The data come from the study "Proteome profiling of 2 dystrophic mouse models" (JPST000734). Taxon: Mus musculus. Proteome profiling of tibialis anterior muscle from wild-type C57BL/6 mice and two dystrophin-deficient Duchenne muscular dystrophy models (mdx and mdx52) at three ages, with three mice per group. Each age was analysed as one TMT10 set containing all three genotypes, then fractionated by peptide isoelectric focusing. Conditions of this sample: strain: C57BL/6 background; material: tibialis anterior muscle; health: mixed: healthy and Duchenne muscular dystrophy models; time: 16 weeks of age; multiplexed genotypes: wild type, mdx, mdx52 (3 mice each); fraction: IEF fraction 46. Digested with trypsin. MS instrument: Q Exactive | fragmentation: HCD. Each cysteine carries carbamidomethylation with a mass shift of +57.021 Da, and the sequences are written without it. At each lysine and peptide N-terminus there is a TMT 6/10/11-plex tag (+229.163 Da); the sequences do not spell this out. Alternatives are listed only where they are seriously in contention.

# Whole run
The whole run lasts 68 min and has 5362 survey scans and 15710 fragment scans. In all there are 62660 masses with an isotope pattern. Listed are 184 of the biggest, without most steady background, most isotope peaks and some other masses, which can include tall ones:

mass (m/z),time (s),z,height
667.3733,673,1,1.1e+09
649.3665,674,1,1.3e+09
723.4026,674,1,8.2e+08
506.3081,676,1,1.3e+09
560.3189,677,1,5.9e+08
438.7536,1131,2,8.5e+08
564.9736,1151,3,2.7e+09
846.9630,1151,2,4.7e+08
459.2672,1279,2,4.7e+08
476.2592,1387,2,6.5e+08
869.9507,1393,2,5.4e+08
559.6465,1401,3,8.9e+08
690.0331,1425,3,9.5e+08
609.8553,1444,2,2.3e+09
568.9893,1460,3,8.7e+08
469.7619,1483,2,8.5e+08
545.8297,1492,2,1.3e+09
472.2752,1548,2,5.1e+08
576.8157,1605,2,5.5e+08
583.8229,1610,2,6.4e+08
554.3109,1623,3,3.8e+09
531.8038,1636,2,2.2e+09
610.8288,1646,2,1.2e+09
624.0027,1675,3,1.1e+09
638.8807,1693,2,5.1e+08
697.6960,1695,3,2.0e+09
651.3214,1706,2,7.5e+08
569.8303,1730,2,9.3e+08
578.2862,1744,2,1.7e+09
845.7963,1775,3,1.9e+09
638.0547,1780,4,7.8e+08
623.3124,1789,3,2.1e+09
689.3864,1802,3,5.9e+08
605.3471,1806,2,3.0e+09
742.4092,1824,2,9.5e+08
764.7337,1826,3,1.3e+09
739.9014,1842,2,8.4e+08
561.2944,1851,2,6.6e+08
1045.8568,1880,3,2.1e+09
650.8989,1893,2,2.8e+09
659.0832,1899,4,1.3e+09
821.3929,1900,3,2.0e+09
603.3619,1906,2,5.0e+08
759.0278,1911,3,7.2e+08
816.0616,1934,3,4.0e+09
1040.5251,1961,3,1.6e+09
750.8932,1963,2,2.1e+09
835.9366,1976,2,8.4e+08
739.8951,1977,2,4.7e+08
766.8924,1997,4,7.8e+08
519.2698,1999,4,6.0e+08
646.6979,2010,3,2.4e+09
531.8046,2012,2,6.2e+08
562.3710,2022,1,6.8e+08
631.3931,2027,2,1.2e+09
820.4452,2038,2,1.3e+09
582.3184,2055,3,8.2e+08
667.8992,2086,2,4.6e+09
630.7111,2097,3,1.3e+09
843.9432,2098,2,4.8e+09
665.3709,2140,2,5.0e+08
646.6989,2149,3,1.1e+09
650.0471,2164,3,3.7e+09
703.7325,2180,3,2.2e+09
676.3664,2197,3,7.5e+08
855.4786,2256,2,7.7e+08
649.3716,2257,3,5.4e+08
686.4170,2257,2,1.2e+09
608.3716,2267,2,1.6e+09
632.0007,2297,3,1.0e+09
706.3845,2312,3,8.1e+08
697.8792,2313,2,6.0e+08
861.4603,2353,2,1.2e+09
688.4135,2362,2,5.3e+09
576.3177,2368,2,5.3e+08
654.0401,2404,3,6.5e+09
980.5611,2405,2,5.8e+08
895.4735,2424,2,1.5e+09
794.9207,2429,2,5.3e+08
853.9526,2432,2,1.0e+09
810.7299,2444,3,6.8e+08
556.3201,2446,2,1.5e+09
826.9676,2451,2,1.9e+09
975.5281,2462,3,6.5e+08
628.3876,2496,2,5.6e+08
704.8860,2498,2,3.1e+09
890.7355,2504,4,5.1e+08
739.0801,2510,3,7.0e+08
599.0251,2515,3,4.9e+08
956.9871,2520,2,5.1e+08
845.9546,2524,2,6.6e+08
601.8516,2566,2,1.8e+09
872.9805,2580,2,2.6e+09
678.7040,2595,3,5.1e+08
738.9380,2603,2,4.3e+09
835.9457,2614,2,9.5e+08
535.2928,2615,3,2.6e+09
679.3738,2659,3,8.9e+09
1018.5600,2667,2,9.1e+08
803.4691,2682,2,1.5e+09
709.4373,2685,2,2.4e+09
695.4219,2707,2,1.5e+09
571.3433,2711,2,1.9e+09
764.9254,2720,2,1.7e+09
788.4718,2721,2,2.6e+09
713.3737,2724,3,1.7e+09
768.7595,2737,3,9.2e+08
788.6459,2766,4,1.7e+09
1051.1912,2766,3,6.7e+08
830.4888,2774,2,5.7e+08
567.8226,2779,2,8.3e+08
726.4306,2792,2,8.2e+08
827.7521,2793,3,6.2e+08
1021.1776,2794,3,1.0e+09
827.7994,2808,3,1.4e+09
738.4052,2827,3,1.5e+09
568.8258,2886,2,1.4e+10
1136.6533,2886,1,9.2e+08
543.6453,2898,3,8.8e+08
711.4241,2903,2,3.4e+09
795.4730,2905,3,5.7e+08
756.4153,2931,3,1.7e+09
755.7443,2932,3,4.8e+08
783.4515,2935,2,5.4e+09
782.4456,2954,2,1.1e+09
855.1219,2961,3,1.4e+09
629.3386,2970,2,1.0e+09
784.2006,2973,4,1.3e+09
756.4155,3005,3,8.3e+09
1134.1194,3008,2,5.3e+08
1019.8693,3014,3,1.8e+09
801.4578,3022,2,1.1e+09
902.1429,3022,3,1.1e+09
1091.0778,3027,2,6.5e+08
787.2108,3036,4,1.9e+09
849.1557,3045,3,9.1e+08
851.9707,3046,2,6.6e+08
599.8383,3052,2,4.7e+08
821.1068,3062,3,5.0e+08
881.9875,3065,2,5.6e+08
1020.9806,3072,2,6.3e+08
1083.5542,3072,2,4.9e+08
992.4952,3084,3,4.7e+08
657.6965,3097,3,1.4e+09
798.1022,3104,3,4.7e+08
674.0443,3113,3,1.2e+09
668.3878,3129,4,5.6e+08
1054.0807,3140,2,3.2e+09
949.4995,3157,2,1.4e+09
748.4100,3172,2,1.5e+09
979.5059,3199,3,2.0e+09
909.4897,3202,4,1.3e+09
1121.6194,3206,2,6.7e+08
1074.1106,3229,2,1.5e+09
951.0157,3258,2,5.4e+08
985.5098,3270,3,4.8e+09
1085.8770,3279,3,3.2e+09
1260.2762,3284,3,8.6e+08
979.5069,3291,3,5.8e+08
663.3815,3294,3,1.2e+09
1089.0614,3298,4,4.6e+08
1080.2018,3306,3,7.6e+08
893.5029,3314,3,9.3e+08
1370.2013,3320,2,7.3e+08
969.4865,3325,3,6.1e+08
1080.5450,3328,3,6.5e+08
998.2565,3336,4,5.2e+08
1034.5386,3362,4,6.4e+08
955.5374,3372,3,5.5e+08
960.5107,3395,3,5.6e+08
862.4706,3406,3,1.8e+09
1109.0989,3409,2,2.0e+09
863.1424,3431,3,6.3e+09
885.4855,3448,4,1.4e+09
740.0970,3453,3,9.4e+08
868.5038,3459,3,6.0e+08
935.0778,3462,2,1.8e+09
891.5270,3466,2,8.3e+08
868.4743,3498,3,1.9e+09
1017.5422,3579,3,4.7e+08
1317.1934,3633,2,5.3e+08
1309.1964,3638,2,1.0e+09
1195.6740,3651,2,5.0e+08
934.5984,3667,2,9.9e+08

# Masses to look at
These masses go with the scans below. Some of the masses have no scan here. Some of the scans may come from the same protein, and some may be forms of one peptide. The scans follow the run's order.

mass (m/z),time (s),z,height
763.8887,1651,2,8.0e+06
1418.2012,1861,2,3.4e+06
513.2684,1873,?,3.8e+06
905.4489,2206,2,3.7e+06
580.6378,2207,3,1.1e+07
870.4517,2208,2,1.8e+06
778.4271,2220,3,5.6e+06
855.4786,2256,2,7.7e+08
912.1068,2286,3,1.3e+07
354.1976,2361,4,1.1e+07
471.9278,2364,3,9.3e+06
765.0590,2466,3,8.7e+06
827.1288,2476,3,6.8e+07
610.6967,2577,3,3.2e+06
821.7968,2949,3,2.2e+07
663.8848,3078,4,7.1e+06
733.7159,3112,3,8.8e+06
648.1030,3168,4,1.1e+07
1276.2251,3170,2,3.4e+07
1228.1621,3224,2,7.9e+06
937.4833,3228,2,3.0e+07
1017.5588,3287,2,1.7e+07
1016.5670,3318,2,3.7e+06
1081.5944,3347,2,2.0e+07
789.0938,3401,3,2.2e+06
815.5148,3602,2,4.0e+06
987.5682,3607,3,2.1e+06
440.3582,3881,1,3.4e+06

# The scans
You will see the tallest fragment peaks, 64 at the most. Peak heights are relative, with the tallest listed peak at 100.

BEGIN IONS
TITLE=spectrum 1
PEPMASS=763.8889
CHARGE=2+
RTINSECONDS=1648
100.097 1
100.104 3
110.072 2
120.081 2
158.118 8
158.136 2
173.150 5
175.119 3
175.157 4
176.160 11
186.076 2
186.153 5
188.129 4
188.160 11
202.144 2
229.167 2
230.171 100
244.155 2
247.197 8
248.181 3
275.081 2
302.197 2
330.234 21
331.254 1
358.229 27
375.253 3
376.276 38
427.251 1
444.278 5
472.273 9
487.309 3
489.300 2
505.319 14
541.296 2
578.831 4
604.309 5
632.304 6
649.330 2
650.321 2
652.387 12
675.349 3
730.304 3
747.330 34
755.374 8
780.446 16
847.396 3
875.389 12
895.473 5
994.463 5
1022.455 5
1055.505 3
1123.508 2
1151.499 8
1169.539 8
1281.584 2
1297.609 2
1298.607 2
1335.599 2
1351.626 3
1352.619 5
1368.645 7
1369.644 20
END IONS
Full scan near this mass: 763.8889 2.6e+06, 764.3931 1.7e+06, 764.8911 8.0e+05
Assignment: QNCDQFEK
Chance of being right: 99%
Ions assigned:
m/z 120.081: imm. F
m/z 230.171: tag ion
m/z 275.081: int(NC)
m/z 330.234: a1
m/z 358.229: b1
m/z 376.276: y1
m/z 444.278: a2
m/z 472.273: b2
m/z 487.309: y2-H2O
m/z 505.319: y2
m/z 604.309: a3
m/z 632.304: b3
m/z 652.387: y3
m/z 730.304: b4-NH3
m/z 747.330: b4
m/z 755.374: p-NH3++
m/z 780.446: y4
m/z 847.396: a5
m/z 875.389: b5
m/z 895.473: y5
m/z 994.463: a6
m/z 1022.455: b6
m/z 1055.505: y6
m/z 1123.508: a7
m/z 1151.499: b7
m/z 1169.539: y7

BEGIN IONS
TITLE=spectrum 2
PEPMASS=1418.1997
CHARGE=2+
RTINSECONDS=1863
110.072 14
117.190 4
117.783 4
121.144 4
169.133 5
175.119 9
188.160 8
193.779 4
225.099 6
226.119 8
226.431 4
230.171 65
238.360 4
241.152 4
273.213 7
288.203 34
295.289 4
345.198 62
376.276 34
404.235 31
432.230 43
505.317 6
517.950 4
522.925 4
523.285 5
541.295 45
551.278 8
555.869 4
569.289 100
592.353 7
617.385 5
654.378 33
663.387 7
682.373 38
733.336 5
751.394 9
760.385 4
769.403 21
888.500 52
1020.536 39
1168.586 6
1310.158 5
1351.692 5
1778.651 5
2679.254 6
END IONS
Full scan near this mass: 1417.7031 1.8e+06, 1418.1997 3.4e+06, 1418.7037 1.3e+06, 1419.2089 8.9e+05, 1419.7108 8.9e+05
Assignment: DSHISPVSDACSTGTTTPQASEK isolated at M+1
Chance of being right: 90%
Ions assigned:
m/z 110.072: imm. H
m/z 225.099: int(SH)
m/z 226.119: int(PQ)
m/z 230.171: tag ion
m/z 345.198: b1
m/z 376.276: y1
m/z 404.235: a2
m/z 432.230: b2
m/z 505.317: y2
m/z 541.295: a3
m/z 551.278: b3-H2O
m/z 569.289: b3
m/z 592.353: y3
m/z 654.378: a4
m/z 663.387: y4
m/z 682.373: b4
m/z 751.394: b5-H2O
m/z 769.403: b5
m/z 888.500: y6

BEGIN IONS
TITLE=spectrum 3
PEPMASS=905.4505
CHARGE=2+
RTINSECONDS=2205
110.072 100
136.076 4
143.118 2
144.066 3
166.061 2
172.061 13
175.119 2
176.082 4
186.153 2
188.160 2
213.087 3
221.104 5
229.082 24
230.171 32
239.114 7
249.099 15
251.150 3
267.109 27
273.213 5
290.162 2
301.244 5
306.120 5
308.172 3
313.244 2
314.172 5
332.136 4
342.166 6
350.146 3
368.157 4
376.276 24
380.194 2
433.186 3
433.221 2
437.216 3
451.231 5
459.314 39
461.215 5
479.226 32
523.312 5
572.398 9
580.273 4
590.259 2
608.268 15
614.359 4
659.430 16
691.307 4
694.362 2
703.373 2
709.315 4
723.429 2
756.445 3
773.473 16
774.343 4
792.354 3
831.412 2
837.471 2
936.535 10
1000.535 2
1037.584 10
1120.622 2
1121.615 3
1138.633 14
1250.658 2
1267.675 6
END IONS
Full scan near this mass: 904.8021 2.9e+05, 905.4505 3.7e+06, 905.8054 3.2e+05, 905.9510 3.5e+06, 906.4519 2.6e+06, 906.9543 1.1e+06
Assignment: none found

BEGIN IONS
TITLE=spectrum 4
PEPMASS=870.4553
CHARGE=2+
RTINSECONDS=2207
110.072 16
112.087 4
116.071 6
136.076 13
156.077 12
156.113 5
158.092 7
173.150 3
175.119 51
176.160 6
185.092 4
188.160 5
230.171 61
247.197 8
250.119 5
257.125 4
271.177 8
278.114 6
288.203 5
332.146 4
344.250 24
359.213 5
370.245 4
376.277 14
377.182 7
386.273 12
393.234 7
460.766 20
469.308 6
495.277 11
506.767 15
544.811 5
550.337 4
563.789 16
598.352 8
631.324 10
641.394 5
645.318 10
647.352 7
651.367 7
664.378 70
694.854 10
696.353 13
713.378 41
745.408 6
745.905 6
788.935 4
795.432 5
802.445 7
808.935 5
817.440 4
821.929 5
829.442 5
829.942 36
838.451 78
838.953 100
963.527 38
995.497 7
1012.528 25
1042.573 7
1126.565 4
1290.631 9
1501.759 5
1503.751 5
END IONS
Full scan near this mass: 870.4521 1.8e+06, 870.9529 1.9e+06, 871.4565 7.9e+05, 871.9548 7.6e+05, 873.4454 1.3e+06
Assignment: RM(ox)EDALDNYVIR
Chance of being right: 99%
Ions assigned:
m/z 112.087: imm. R-NH3
m/z 136.076: imm. Y
m/z 158.092: y1-NH3
m/z 175.119: y1
m/z 230.171: tag ion
m/z 271.177: y2-NH3
m/z 288.203: y2
m/z 370.245: y3-NH3
m/z 377.182: int(NYV)
m/z 386.273: b1
m/z 469.308: b2-CH4SO
m/z 550.337: y4
m/z 598.352: b3-CH4SO
m/z 645.318: b3-NH3
m/z 647.352: y5-NH3
m/z 664.378: y5
m/z 713.378: b4-CH4SO
m/z 838.451: p-CH4SO++
m/z 838.953: p-CH4SO++ 13C
m/z 963.527: y8
m/z 1012.528: b7-CH4SO
m/z 1126.565: b8-CH4SO
m/z 1290.631: y11-CH4SO

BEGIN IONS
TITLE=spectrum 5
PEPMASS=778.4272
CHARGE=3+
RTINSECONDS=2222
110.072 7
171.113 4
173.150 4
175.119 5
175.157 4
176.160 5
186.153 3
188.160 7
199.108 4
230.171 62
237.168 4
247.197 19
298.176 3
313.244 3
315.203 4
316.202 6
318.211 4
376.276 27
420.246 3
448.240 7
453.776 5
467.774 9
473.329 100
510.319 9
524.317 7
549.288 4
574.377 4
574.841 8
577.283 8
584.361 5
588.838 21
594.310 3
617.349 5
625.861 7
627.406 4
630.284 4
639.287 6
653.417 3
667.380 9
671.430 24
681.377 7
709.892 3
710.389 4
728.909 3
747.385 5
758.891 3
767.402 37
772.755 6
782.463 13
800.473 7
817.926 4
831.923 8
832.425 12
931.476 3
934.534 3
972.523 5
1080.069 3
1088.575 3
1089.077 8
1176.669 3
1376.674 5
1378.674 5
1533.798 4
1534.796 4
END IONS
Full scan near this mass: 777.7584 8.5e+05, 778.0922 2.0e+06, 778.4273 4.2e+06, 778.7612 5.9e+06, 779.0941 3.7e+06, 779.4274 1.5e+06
Assignment: W(diox)EKLEGQGDEPTPK
Chance of being right: 90%
Ions assigned:
m/z 171.113: int(PT-CO)
m/z 199.108: int(PT)
m/z 230.171: tag ion
m/z 237.168: y2++
m/z 376.276: y1
m/z 420.246: a1
m/z 448.240: b1
m/z 467.774: b3++
m/z 473.329: y2
m/z 524.317: b4++
m/z 549.288: a2
m/z 574.377: y3
m/z 577.283: b2
m/z 588.838: b5++
m/z 617.349: b6++
m/z 653.417: y4-H2O
m/z 671.430: y4
m/z 681.377: b7++
m/z 709.892: b8++
m/z 710.389: b8++ 13C
m/z 758.891: b9-NH3++
m/z 767.402: b9++
m/z 772.755: p-NH3+++
m/z 782.463: y5-H2O
m/z 800.473: y5
m/z 831.923: b10++
m/z 832.425: b10++ 13C
m/z 934.534: b3
m/z 972.523: y7
m/z 1176.669: b5
m/z 1533.798: b9
m/z 1534.796: b9 13C

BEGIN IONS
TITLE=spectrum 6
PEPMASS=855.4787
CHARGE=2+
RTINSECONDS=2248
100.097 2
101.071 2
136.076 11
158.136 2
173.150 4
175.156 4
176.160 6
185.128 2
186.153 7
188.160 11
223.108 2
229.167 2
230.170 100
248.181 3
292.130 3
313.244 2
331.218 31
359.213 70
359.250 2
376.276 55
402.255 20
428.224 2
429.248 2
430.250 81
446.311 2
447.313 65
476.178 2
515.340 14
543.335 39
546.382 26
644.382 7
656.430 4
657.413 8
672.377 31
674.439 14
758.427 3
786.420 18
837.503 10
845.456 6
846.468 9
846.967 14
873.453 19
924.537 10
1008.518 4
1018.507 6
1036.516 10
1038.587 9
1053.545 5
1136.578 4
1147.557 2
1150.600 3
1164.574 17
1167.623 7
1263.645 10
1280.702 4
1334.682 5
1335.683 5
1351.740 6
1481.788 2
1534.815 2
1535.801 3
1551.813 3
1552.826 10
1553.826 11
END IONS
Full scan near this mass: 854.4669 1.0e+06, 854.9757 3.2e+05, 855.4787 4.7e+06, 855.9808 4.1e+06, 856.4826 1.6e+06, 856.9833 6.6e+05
Assignment: EAIENSYQVAK
Chance of being right: 99%
Ions assigned:
m/z 101.071: imm. Q
m/z 136.076: imm. Y
m/z 185.128: int(AI)
m/z 230.170: tag ion
m/z 292.130: int(YQ)
m/z 331.218: a1
m/z 359.213: b1
m/z 359.250: y1-NH3
m/z 376.276: y1
m/z 402.255: a2
m/z 430.250: b2
m/z 447.313: y2
m/z 515.340: a3
m/z 543.335: b3
m/z 546.382: y3
m/z 644.382: a4
m/z 656.430: y4-H2O
m/z 657.413: y4-NH3
m/z 672.377: b4
m/z 674.439: y4
m/z 758.427: a5
m/z 786.420: b5
m/z 837.503: y5
m/z 845.456: a6
m/z 846.468: p-H2O++
m/z 846.967: p-NH3++
m/z 873.453: b6
m/z 924.537: y6
m/z 1008.518: a7
m/z 1018.507: b7-H2O
m/z 1036.516: b7
m/z 1038.587: y7
m/z 1136.578: a8
m/z 1147.557: b8-NH3
m/z 1150.600: y8-NH3
m/z 1164.574: b8
m/z 1167.623: y8
m/z 1263.645: b9
m/z 1280.702: y9
m/z 1334.682: b10
m/z 1335.683: b10 13C
m/z 1351.740: y10

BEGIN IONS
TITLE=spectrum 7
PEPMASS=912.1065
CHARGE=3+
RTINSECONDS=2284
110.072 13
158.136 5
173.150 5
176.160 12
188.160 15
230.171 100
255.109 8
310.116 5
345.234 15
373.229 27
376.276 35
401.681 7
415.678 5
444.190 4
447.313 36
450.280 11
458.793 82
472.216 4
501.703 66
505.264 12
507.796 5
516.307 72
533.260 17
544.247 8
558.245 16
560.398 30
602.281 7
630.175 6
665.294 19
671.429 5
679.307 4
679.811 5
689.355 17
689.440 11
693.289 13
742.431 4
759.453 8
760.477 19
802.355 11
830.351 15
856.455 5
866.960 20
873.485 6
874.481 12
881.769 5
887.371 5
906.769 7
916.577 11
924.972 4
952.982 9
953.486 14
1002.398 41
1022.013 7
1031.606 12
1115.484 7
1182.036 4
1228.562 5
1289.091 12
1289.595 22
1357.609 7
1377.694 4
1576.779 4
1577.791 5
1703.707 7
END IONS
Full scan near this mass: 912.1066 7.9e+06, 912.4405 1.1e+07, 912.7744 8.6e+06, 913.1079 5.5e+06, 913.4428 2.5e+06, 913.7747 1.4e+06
Assignment: unknown

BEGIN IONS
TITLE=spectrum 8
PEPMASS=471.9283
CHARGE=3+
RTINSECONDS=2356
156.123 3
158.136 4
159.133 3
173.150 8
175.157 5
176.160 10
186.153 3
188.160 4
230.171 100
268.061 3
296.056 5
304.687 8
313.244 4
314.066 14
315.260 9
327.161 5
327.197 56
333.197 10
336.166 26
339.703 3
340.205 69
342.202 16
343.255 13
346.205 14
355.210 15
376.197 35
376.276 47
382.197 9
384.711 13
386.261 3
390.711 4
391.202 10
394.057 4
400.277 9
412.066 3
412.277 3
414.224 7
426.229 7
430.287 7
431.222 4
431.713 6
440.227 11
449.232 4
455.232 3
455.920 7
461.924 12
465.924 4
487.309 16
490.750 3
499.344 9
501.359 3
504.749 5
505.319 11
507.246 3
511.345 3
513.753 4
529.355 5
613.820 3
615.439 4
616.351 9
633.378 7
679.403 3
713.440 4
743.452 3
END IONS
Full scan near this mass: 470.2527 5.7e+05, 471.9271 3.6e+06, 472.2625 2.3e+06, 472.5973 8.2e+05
Assignment: LSVVDQEK, carrying a calcium ion in place of two protons (+37.947 Da) at an undetermined site
Chance of being right: 90%
Ions assigned:
m/z 230.171: tag ion
m/z 315.260: a1
m/z 343.255: b1
m/z 376.276: y1
m/z 412.277: b2-H2O
m/z 430.287: b2
m/z 465.924: p-H2O+++
m/z 487.309: y2-H2O
m/z 501.359: a3
m/z 505.319: y2
m/z 511.345: b3-H2O
m/z 529.355: b3
m/z 616.351: y3-NH3
m/z 633.378: y3

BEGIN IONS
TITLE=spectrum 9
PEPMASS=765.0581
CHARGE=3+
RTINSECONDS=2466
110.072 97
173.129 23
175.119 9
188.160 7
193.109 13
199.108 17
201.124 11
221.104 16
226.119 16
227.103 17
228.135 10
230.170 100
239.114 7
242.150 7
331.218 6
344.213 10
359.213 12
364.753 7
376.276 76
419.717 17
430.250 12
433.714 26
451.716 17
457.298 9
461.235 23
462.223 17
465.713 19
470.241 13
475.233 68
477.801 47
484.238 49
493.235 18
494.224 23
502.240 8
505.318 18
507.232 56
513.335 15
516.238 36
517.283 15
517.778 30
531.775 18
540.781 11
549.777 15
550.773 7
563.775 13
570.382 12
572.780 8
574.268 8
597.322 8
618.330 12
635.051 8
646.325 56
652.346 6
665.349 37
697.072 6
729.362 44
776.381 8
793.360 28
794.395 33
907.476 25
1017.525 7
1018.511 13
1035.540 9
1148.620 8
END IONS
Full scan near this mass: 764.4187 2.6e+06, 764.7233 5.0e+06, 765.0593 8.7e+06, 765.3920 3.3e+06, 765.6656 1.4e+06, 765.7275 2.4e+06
Assignment: EASEM(ox)HTLLQLECEK isolated at M+1
Chance of being right: 99%
Ions assigned:
m/z 110.072: imm. H
m/z 221.104: int(HT-H2O)
m/z 230.170: tag ion
m/z 239.114: int(HT)
m/z 242.150: int(LQ)
m/z 331.218: a1
m/z 359.213: b1
m/z 376.276: y1
m/z 430.250: b2
m/z 465.713: b6++
m/z 505.318: y2
m/z 507.232: b7-H2O++
m/z 516.238: b7++
m/z 517.283: b3
m/z 563.775: b8-H2O++
m/z 572.780: b8++
m/z 618.330: a4
m/z 646.325: b4
m/z 665.349: y3
m/z 729.362: b5-CH4SO
m/z 776.381: y4-H2O
m/z 793.360: b5
m/z 794.395: y4
m/z 907.476: y5
m/z 1017.525: y6-H2O
m/z 1018.511: y6-NH3
m/z 1035.540: y6
m/z 1148.620: y7

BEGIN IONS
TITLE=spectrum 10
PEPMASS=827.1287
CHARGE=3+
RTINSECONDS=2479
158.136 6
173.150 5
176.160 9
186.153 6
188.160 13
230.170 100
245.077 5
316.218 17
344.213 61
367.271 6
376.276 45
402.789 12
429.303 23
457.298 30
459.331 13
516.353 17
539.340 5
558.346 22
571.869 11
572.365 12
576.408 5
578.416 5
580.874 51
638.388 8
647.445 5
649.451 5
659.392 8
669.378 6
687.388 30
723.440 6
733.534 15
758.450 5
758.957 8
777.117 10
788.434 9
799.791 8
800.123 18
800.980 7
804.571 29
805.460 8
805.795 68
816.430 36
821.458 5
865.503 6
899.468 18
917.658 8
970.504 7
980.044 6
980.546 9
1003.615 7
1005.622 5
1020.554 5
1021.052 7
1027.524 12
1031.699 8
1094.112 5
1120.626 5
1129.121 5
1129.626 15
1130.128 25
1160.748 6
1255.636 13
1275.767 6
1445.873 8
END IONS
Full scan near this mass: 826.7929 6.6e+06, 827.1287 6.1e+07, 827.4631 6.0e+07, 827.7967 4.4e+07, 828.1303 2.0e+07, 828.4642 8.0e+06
Assignment: NLTEEM(ox)AALDEAVVRLTK isolated at M+2
Chance of being right: 70%
Ions assigned:
m/z 230.170: tag ion
m/z 316.218: a1
m/z 344.213: b1
m/z 376.276: y1
m/z 429.303: a2
m/z 457.298: b2
m/z 558.346: b3
m/z 659.392: a4
m/z 669.378: b4-H2O
m/z 687.388: b4
m/z 788.434: a5
m/z 816.430: b5
m/z 899.468: b6-CH4SO
m/z 970.504: b7-CH4SO

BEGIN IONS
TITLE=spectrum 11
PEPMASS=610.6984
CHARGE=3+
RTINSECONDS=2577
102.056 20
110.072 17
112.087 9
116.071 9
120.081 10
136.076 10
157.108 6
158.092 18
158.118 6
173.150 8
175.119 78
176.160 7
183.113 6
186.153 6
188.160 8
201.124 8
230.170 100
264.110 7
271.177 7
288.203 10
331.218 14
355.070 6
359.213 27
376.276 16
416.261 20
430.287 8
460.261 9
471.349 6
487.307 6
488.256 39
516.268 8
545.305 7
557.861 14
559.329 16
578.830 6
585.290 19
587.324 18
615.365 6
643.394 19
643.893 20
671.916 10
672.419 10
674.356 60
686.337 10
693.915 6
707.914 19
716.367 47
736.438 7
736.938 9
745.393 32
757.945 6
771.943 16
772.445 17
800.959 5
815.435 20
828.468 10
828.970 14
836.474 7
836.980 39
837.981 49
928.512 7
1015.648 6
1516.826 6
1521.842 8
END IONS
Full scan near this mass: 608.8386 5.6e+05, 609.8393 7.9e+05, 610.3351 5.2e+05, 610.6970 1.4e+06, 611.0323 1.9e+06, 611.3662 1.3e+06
Assignment: EEVEVLKEQIR
Chance of being right: 99%
Ions assigned:
m/z 102.056: imm. E
m/z 112.087: imm. R-NH3
m/z 157.108: y1-H2O
m/z 158.092: y1-NH3
m/z 175.119: y1
m/z 230.170: tag ion
m/z 271.177: y2-NH3
m/z 288.203: y2
m/z 331.218: a1
m/z 359.213: b1
m/z 416.261: y3
m/z 460.261: a2
m/z 471.349: int(LK)
m/z 487.307: int(KE)
m/z 488.256: b2
m/z 545.305: y4
m/z 557.861: y7++
m/z 559.329: a3
m/z 587.324: b3
m/z 615.365: int(KEQ)
m/z 643.394: b7++
m/z 643.893: b7++ 13C
m/z 671.916: y9++
m/z 672.419: y9++ 13C
m/z 707.914: b8++
m/z 716.367: b4
m/z 736.438: y10++
m/z 736.938: y10++ 13C
m/z 771.943: b9++
m/z 772.445: b9++ 13C
m/z 815.435: b5
m/z 928.512: b6
m/z 1015.648: y6

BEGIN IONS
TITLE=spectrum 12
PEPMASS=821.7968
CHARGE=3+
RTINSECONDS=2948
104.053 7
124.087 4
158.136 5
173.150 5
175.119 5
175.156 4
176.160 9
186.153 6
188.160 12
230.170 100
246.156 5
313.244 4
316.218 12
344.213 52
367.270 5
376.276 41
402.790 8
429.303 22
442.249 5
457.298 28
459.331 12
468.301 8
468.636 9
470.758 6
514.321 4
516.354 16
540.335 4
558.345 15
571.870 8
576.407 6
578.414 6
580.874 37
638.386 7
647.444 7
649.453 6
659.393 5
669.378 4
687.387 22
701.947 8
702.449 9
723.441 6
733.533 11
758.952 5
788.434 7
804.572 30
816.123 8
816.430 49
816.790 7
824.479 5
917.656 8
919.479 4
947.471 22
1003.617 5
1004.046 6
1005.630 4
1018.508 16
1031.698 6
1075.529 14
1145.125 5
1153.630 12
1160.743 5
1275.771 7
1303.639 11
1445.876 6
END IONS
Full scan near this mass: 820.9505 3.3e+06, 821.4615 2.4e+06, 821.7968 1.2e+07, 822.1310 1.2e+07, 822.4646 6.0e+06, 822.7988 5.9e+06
Assignment: NLTEEMAALDEAVVRLTK isolated at M+2
Chance of being right: 90%
Ions assigned:
m/z 104.053: imm. M
m/z 230.170: tag ion
m/z 316.218: a1
m/z 344.213: b1
m/z 376.276: y1
m/z 429.303: a2
m/z 457.298: b2
m/z 540.335: b3-H2O
m/z 558.345: b3
m/z 659.393: a4
m/z 669.378: b4-H2O
m/z 687.387: b4
m/z 788.434: a5
m/z 816.430: b5
m/z 919.479: a6
m/z 947.471: b6
m/z 1018.508: b7

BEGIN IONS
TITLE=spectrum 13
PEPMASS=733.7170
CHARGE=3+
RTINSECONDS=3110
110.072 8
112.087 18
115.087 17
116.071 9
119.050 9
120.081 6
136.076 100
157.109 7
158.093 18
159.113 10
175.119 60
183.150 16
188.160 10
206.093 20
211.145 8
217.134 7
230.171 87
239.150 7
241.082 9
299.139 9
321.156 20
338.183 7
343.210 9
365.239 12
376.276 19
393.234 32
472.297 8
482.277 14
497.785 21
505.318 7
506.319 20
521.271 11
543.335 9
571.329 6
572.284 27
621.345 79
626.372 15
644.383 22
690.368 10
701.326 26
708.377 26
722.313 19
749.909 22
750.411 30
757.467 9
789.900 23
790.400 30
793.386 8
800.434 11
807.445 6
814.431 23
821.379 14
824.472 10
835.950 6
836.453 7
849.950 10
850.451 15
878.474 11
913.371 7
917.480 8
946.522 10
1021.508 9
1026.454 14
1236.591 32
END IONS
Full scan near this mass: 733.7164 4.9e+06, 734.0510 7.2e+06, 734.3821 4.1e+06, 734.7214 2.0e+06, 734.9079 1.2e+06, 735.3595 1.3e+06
Assignment: YLDSVRPLLD(-h2o)DEAYYR
Chance of being right: 45%
Other contenders: YLDSVRPLLDD(-h2o)EAYYR (45%)
Localization is not certain.
Ions assigned, assuming the first:
m/z 112.087: imm. R-NH3
m/z 136.076: imm. Y
m/z 157.109: y1-H2O
m/z 158.093: y1-NH3
m/z 175.119: y1
m/z 183.150: int(PL-CO)
m/z 211.145: int(PL)
m/z 230.171: tag ion
m/z 321.156: y2-NH3
m/z 338.183: y2
m/z 343.210: int(SVR)
m/z 365.239: a1
m/z 393.234: b1
m/z 482.277: b6++
m/z 506.319: b2
m/z 572.284: y4
m/z 621.345: b3
m/z 690.368: b4-H2O
m/z 701.326: y5
m/z 708.377: b4
m/z 749.909: b11++
m/z 750.411: b11++ 13C
m/z 789.900: y13++
m/z 790.400: y13++ 13C
m/z 807.445: b5
m/z 814.431: b12++
m/z 849.950: b13++
m/z 850.451: b13++ 13C
m/z 913.371: y7
m/z 946.522: b6-NH3
m/z 1026.454: y8
m/z 1236.591: y10

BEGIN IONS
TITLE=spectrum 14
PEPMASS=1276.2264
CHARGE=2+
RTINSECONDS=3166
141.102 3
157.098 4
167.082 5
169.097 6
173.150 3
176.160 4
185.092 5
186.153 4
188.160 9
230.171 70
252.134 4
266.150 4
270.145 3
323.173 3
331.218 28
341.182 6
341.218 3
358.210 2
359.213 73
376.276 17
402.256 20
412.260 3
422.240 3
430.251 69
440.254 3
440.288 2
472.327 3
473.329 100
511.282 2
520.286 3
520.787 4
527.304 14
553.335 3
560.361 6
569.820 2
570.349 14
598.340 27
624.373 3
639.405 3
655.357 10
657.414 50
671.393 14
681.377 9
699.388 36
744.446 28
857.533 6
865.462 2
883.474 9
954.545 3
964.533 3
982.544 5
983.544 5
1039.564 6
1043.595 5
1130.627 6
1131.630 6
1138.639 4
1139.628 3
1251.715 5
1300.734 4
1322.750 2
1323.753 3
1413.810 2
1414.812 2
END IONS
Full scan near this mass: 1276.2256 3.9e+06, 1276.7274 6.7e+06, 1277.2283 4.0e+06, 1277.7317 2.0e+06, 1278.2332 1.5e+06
Assignment: EAPATPSVGVIAVSGEISPSPK
Chance of being right: 99%
Ions assigned:
m/z 141.102: int(AP-CO)
m/z 157.098: int(VG)
m/z 167.082: int(PS-H2O)
m/z 169.097: int(AP)
m/z 185.092: int(PS)
m/z 230.171: tag ion
m/z 252.134: int(PAT-H2O)
m/z 270.145: int(PAT)
m/z 331.218: a1
m/z 341.182: int(APAT)
m/z 341.218: int(GVIA)
m/z 359.213: b1
m/z 376.276: y1
m/z 402.256: a2
m/z 430.251: b2
m/z 440.254: int(PSVGV)
m/z 473.329: y2
m/z 527.304: b3
m/z 553.335: int(PSVGVI)
m/z 560.361: y3
m/z 570.349: a4
m/z 598.340: b4
m/z 639.405: y4-H2O
m/z 657.414: y4
m/z 671.393: a5
m/z 681.377: b5-H2O
m/z 699.388: b5
m/z 744.446: y5
m/z 857.533: y6
m/z 865.462: b7-H2O
m/z 883.474: b7
m/z 954.545: a8
m/z 964.533: b8-H2O
m/z 982.544: b8
m/z 983.544: b8 13C
m/z 1039.564: b9
m/z 1043.595: y8
m/z 1130.627: y9
m/z 1131.630: y9 13C
m/z 1138.639: b10
m/z 1251.715: b11
m/z 1300.734: y11
m/z 1322.750: b12
m/z 1323.753: b12 13C
m/z 1413.810: y12
m/z 1414.812: y12 13C

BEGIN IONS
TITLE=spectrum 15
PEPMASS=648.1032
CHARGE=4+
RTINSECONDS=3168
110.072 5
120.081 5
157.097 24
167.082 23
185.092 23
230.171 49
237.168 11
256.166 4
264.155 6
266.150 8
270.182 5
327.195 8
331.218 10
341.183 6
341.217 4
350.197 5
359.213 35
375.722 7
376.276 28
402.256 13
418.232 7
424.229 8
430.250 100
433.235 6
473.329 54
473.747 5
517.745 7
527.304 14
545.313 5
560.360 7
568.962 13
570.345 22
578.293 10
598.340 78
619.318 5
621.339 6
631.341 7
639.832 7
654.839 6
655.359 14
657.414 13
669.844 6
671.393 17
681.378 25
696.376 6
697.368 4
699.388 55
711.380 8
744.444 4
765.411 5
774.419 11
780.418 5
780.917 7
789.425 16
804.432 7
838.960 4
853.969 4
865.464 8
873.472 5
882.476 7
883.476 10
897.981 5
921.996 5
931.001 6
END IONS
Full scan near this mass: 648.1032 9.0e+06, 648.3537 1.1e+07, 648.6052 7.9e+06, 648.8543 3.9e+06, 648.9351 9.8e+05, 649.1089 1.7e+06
Against scan 14, this peptide measures about 37.95 Da heavier. Recurring here: scan 14's b4, b5, b7, y1, y2, y3, y4 and y5.
Assignment: EAPATPSVGVIAVSGEISPSPK and a calcium ion in place of two protons (+37.947 Da), position not fixed by the fragments
Chance of being right: 90%
Ions assigned:
m/z 157.097: int(VG)
m/z 167.082: int(PS-H2O)
m/z 185.092: int(PS)
m/z 230.171: tag ion
m/z 237.168: y2++
m/z 256.166: int(VGV)
m/z 270.182: int(GVI)
m/z 331.218: a1
m/z 341.183: int(APAT)
m/z 341.217: int(GVIA)
m/z 359.213: b1
m/z 376.276: y1
m/z 402.256: a2
m/z 430.250: b2
m/z 473.329: y2
m/z 527.304: b3
m/z 560.360: y3
m/z 570.345: a4
m/z 598.340: b4
m/z 657.414: y4
m/z 669.844: y11++
m/z 671.393: a5
m/z 681.378: b5-H2O
m/z 699.388: b5
m/z 744.444: y5
m/z 804.432: y14++
m/z 853.969: y15++
m/z 865.464: b7-H2O
m/z 883.476: b7

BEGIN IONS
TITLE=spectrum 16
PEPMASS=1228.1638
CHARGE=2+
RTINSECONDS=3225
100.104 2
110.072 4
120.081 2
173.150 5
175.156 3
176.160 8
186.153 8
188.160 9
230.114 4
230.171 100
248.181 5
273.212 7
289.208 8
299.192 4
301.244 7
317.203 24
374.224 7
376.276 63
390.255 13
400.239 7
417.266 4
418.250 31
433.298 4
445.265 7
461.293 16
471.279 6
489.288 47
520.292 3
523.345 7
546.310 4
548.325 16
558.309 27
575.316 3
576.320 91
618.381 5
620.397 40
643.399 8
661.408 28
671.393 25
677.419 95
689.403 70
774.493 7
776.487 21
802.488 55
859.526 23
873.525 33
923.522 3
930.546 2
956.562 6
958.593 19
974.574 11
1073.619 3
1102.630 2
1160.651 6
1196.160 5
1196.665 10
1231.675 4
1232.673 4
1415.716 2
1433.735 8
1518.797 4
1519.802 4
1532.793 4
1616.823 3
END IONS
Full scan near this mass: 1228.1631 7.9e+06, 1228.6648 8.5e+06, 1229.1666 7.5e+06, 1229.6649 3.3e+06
Assignment: STASLLATQESDVM(ox)VGPFK
Chance of being right: 99%
Ions assigned:
m/z 120.081: imm. F
m/z 230.114: int(TQ)
m/z 230.171: tag ion
m/z 289.208: a1
m/z 317.203: b1
m/z 376.276: y1
m/z 390.255: a2
m/z 400.239: b2-H2O
m/z 418.250: b2
m/z 461.293: a3
m/z 471.279: b3-H2O
m/z 489.288: b3
m/z 523.345: y2
m/z 548.325: a4
m/z 558.309: b4-H2O
m/z 576.320: b4
m/z 620.397: y3
m/z 661.408: a5
m/z 671.393: b5-H2O
m/z 677.419: y4
m/z 689.403: b5
m/z 774.493: a6
m/z 776.487: y5
m/z 802.488: b6
m/z 859.526: y6-CH4SO
m/z 873.525: b7
m/z 923.522: y6
m/z 956.562: b8-H2O
m/z 958.593: y7-CH4SO
m/z 974.574: b8
m/z 1073.619: y8-CH4SO
m/z 1102.630: b9
m/z 1160.651: y9-CH4SO
m/z 1196.160: p-CH4SO++
m/z 1196.665: p-CH4SO++ 13C
m/z 1231.675: b10
m/z 1232.673: b10 13C
m/z 1415.716: b12-H2O
m/z 1433.735: b12
m/z 1518.797: y12-CH4SO
m/z 1519.802: y12-CH4SO 13C
m/z 1532.793: b13

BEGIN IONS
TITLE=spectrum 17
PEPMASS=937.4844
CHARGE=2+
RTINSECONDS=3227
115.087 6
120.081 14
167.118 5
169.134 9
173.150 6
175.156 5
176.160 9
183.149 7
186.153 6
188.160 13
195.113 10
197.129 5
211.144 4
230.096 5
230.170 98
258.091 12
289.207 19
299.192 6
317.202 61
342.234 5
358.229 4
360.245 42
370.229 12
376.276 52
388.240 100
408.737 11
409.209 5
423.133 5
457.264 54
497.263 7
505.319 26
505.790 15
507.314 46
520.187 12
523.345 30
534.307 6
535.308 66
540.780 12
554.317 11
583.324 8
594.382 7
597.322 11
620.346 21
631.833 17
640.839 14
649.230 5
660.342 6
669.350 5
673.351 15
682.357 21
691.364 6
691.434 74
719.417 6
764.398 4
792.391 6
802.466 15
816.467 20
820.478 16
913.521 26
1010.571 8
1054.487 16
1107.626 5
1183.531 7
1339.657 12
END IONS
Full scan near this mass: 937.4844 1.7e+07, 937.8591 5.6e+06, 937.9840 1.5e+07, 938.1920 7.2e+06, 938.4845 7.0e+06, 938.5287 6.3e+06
Assignment: SAFPCFDEPAFK
Chance of being right: 99%
Ions assigned:
m/z 120.081: imm. F
m/z 230.096: int(PC-CO)
m/z 230.170: tag ion
m/z 258.091: int(PC)
m/z 289.207: a1
m/z 317.202: b1
m/z 360.245: a2
m/z 370.229: b2-H2O
m/z 376.276: y1
m/z 388.240: b2
m/z 423.133: int(CFD)
m/z 507.314: a3
m/z 520.187: int(PCFD)
m/z 523.345: y2
m/z 535.308: b3
m/z 594.382: y3
m/z 649.230: int(PCFDE)
m/z 691.434: y4
m/z 764.398: a5
m/z 792.391: b5
m/z 802.466: y5-H2O
m/z 820.478: y5
m/z 1054.487: b7
m/z 1183.531: b8
m/z 1339.657: y9

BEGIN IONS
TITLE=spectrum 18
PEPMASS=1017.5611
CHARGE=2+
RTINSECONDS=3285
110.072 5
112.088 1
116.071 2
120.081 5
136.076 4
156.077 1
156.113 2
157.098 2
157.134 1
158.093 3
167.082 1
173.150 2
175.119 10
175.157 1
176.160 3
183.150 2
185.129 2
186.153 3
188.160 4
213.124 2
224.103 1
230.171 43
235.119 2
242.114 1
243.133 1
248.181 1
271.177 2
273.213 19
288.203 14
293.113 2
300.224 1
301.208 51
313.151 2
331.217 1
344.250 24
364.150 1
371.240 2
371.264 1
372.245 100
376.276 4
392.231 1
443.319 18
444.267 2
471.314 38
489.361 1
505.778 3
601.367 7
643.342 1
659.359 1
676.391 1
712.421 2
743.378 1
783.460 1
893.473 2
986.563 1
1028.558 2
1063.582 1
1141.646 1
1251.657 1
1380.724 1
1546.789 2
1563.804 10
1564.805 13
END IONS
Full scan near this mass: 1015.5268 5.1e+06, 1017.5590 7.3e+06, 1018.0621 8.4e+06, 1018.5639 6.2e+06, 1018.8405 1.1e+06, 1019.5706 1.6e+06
Assignment: AAVPSGASTGIYEALELR
Chance of being right: 99%
Ions assigned:
m/z 112.088: imm. R-NH3
m/z 136.076: imm. Y
m/z 157.134: int(AL-CO)
m/z 158.093: y1-NH3
m/z 175.119: y1
m/z 185.129: int(AL)
m/z 224.103: int(PSG-H2O)
m/z 230.171: tag ion
m/z 242.114: int(PSG)
m/z 243.133: int(LE)
m/z 271.177: y2-NH3
m/z 273.213: a1
m/z 288.203: y2
m/z 293.113: int(YE)
m/z 301.208: b1
m/z 313.151: int(PSGA)
m/z 344.250: a2
m/z 364.150: int(YEA)
m/z 372.245: b2
m/z 443.319: a3
m/z 471.314: b3
m/z 601.367: y5
m/z 712.421: b6
m/z 783.460: b7
m/z 893.473: y7
m/z 1028.558: b10
m/z 1063.582: y9
m/z 1141.646: b11
m/z 1251.657: y11
m/z 1546.789: y15-NH3
m/z 1563.804: y15
m/z 1564.805: y15 13C

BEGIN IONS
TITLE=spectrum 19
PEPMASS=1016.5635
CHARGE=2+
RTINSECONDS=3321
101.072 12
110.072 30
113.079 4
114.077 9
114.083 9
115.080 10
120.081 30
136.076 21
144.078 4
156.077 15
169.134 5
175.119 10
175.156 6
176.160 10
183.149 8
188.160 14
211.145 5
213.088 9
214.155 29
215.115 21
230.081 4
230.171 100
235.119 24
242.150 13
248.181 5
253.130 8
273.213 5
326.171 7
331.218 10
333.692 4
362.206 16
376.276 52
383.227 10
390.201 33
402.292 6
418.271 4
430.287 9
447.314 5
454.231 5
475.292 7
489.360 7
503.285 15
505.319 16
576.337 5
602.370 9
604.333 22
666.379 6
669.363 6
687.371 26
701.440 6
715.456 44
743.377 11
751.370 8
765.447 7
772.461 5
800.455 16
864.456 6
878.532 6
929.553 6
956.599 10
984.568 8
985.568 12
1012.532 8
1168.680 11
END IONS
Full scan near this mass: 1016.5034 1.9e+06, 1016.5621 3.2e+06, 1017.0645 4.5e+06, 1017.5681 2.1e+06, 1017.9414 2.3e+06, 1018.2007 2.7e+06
Assignment: CLTM(ox)LPDLQPLEK
Chance of being right: 99%
Ions assigned:
m/z 101.072: imm. Q
m/z 230.171: tag ion
m/z 326.171: int(LPD)
m/z 362.206: a1
m/z 376.276: y1
m/z 390.201: b1
m/z 454.231: int(PDLQ)
m/z 475.292: a2
m/z 503.285: b2
m/z 505.319: y2
m/z 576.337: a3
m/z 604.333: b3
m/z 687.371: b4-CH4SO
m/z 715.456: y4
m/z 751.370: b4
m/z 800.455: b5-CH4SO
m/z 864.456: b5
m/z 956.599: y6
m/z 984.568: p-CH4SO++
m/z 1012.532: b7-CH4SO
m/z 1168.680: y8

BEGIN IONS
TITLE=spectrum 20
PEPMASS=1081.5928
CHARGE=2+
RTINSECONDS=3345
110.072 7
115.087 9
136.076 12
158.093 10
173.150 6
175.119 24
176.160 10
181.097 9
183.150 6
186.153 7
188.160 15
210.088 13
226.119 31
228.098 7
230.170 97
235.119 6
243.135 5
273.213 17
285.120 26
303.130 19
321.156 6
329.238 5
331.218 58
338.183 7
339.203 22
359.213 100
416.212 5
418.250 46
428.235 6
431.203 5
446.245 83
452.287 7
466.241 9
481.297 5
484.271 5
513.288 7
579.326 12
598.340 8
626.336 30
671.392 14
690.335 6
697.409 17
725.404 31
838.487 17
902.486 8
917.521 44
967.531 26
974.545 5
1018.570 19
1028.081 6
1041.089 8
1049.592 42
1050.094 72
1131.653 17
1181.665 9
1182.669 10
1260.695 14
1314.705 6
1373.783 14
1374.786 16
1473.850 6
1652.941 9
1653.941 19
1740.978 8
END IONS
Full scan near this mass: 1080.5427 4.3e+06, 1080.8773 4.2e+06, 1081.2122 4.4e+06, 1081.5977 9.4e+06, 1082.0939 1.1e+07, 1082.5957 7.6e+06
Assignment: ESPM(ox)VLELTPQIIQYR
Chance of being right: 99%
Ions assigned:
m/z 136.076: imm. Y
m/z 158.093: y1-NH3
m/z 175.119: y1
m/z 226.119: int(PQ)
m/z 230.170: tag ion
m/z 243.135: int(LE)
m/z 321.156: y2-NH3
m/z 331.218: a1
m/z 338.183: y2
m/z 339.203: int(PQI)
m/z 359.213: b1
m/z 418.250: a2
m/z 428.235: b2-H2O
m/z 446.245: b2
m/z 452.287: int(PQII)
m/z 466.241: y3
m/z 579.326: y4
m/z 626.336: b4-CH4SO
m/z 690.335: b4
m/z 725.404: b5-CH4SO
m/z 838.487: b6-CH4SO
m/z 902.486: b6
m/z 917.521: y7
m/z 967.531: b7-CH4SO
m/z 1018.570: y8
m/z 1049.592: p-CH4SO++
m/z 1050.094: p-CH4SO++ 13C
m/z 1131.653: y9
m/z 1181.665: b9-CH4SO
m/z 1182.669: b9-CH4SO 13C
m/z 1260.695: y10
m/z 1373.783: y11
m/z 1374.786: y11 13C
m/z 1652.941: y14-CH4SO

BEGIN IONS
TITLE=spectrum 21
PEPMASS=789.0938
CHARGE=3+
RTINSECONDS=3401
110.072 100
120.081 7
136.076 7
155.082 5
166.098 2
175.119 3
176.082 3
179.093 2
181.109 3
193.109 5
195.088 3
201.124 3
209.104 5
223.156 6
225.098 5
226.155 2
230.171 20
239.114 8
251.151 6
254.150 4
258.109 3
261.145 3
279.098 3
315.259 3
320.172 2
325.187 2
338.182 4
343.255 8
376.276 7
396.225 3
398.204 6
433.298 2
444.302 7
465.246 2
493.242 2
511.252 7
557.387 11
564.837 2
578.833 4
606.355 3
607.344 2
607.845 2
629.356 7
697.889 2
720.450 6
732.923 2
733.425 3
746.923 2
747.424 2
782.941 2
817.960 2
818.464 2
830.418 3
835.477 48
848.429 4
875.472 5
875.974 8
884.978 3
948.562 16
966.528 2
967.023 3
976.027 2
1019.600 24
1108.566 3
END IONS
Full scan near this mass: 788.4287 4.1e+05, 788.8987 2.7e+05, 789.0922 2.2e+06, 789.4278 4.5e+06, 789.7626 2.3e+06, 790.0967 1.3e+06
Assignment: LTLYDIAHTPGVAADLSHIE
Chance of being right: 99%
Ions assigned:
m/z 110.072: imm. H
m/z 136.076: imm. Y
m/z 155.082: int(PG)
m/z 181.109: int(AH-CO)
m/z 201.124: int(LS)
m/z 209.104: int(AH)
m/z 223.156: int(HI-CO)
m/z 225.098: int(SH)
m/z 230.171: tag ion
m/z 239.114: int(HT)
m/z 251.151: int(HI)
m/z 254.150: int(PGV)
m/z 258.109: int(AAD)
m/z 261.145: y2
m/z 279.098: int(YD)
m/z 315.259: a1
m/z 320.172: int(LSH-H2O)
m/z 325.187: int(PGVA)
m/z 338.182: int(LSH)
m/z 343.255: b1
m/z 396.225: int(PGVAA)
m/z 398.204: y3
m/z 444.302: b2
m/z 511.252: int(PGVAAD)
m/z 557.387: b3
m/z 578.833: b8++
m/z 629.356: b9++
m/z 720.450: b4
m/z 746.923: b12-H2O++
m/z 747.424: b12-H2O++ 13C
m/z 817.960: b14-H2O++
m/z 818.464: b14-H2O++ 13C
m/z 835.477: b5
m/z 875.472: b15-H2O++
m/z 875.974: b15-H2O++ 13C
m/z 948.562: b6
m/z 1019.600: b7
m/z 1108.566: y11

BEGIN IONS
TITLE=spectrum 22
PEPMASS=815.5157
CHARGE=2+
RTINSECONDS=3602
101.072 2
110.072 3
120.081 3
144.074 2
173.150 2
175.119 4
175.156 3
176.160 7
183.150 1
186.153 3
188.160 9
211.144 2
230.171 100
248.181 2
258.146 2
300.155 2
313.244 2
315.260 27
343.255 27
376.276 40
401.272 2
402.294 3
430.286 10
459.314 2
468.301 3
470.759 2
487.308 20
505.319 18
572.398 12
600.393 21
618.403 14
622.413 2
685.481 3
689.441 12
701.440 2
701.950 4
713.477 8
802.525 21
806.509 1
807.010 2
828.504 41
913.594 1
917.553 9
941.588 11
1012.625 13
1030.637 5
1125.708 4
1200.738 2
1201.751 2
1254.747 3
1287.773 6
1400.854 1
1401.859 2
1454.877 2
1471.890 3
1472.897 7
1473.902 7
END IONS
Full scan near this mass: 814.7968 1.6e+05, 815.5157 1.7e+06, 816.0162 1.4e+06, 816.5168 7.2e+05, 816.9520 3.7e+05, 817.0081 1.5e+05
Assignment: LSGLLDLALEK
Chance of being right: 99%
Ions assigned:
m/z 230.171: tag ion
m/z 258.146: int(SGL)
m/z 300.155: int(DLA)
m/z 315.260: a1
m/z 343.255: b1
m/z 376.276: y1
m/z 402.294: a2
m/z 430.286: b2
m/z 459.314: a3
m/z 487.308: b3
m/z 505.319: y2
m/z 572.398: a4
m/z 600.393: b4
m/z 618.403: y3
m/z 685.481: a5
m/z 689.441: y4
m/z 713.477: b5
m/z 802.525: y5
m/z 806.509: p-H2O++
m/z 807.010: p-H2O++ 13C
m/z 828.504: b6
m/z 913.594: a7
m/z 917.553: y6
m/z 941.588: b7
m/z 1012.625: b8
m/z 1030.637: y7
m/z 1125.708: b9
m/z 1200.738: y9
m/z 1201.751: y9 13C
m/z 1254.747: b10
m/z 1287.773: y10

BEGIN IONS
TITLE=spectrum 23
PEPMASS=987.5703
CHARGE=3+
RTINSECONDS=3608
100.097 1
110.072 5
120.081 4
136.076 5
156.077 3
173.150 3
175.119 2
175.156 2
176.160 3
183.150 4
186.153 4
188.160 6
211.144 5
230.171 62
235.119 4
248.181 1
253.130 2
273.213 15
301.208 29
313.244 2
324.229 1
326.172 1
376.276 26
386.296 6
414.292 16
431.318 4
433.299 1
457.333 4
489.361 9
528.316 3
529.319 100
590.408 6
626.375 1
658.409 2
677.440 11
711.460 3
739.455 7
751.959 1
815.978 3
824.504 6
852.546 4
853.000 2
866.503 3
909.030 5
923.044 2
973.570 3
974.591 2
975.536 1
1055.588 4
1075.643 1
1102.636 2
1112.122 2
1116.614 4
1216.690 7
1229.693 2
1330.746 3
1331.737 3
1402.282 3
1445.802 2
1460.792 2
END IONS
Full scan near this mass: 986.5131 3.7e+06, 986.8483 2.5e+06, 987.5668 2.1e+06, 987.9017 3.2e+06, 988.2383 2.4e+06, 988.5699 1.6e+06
Assignment: ALDPLLYEKETLEYFSTLK
Chance of being right: 99%
Ions assigned:
m/z 120.081: imm. F
m/z 136.076: imm. Y
m/z 183.150: int(PL-CO)
m/z 211.144: int(PL)
m/z 230.171: tag ion
m/z 273.213: a1
m/z 301.208: b1
m/z 324.229: int(PLL)
m/z 326.172: int(LDP)
m/z 376.276: y1
m/z 386.296: a2
m/z 414.292: b2
m/z 489.361: y2
m/z 529.319: b3
m/z 590.408: y3
m/z 626.375: b4
m/z 677.440: y4
m/z 711.460: a5
m/z 739.455: b5
m/z 815.978: b10++
m/z 824.504: y5
m/z 852.546: b6
m/z 866.503: b11++
m/z 909.030: y11++
m/z 923.044: b12++
m/z 1116.614: y7
m/z 1216.690: y16++
m/z 1229.693: y8
m/z 1330.746: y9

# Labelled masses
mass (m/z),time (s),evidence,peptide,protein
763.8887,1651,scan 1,QNCDQFEK,"ALB of Bos taurus, a contaminant"
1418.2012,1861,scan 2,DSHISPVSDACSTGTTTPQASEK isolated at M+1,Naca
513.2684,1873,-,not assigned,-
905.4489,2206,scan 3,not assigned,-
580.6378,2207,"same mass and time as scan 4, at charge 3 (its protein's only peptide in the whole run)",RM(ox)EDALDNYVIR,Pcca (rests on one peptide)
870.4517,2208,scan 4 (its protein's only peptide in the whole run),RM(ox)EDALDNYVIR,Pcca (rests on one peptide)
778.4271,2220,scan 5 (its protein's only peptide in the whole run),W(diox)EKLEGQGDEPTPK,Sugt1 (rests on one peptide)
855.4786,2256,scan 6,EAIENSYQVAK,Cpt1b
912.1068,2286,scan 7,not assigned,-
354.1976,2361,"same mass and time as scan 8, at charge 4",LSVVDQEK with a calcium ion in place of two protons (+37.947 Da); the site is not settled,Eno3
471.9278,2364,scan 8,LSVVDQEK with a calcium ion in place of two protons (+37.947 Da); the site is not settled,Eno3
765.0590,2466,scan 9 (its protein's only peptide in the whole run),EASEM(ox)HTLLQLECEK isolated at M+1,Ktn1 (rests on one peptide)
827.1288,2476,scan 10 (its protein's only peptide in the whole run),NLTEEM(ox)AALDEAVVRLTK isolated at M+2 (uncertain),"Myh7b, if the peptide is right (rests on one peptide)"
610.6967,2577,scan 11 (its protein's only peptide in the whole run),EEVEVLKEQIR,Tsc22d3 (or a close relative) (rests on one peptide)
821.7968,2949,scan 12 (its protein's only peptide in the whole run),NLTEEMAALDEAVVRLTK isolated at M+2,Myh7b (rests on one peptide)
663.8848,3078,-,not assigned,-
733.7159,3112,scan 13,YLDSVRPLLD(-h2o)DEAYYR (site uncertain),Cpt1b
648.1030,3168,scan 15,EAPATPSVGVIAVSGEISPSPK + a calcium ion in place of two protons (+37.947 Da) (site open),Naca
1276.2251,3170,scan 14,EAPATPSVGVIAVSGEISPSPK,Naca
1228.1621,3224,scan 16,STASLLATQESDVM(ox)VGPFK,Pakap (or a close relative)
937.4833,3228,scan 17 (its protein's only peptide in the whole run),SAFPCFDEPAFK,Lnpep (rests on one peptide)
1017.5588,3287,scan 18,AAVPSGASTGIYEALELR,Eno3 (or a close relative)
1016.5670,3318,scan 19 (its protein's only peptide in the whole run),CLTM(ox)LPDLQPLEK,Tep1 (rests on one peptide)
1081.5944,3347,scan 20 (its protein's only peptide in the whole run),ESPM(ox)VLELTPQIIQYR,Mterf2 (rests on one peptide)
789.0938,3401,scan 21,LTLYDIAHTPGVAADLSHIE,Mdh2
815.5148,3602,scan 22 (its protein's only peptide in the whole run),LSGLLDLALEK,Amy1 (rests on one peptide)
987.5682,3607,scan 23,ALDPLLYEKETLEYFSTLK,Rabggta
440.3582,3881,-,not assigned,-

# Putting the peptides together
- Scans 2, 14 and 15: 2 peptides of Nascent polypeptide-associated complex subunit alpha, muscle-specific form (Naca, P70670). These scans cover residues 1189-1210 and 1753-1775 of its 2187 residues.
- Scans 6 and 13: 2 peptides of Carnitine O-palmitoyltransferase 1, muscle isoform (Cpt1b, Q924X2). These scans cover residues 188-203 and 528-538 of its 772 residues.
- Scans 8 and 18: 2 peptides of Beta-enolase (Eno3, P21550). These scans cover residues 33-50 and 82-89 of its 434 residues. 1 of the peptides could also come from a close relative.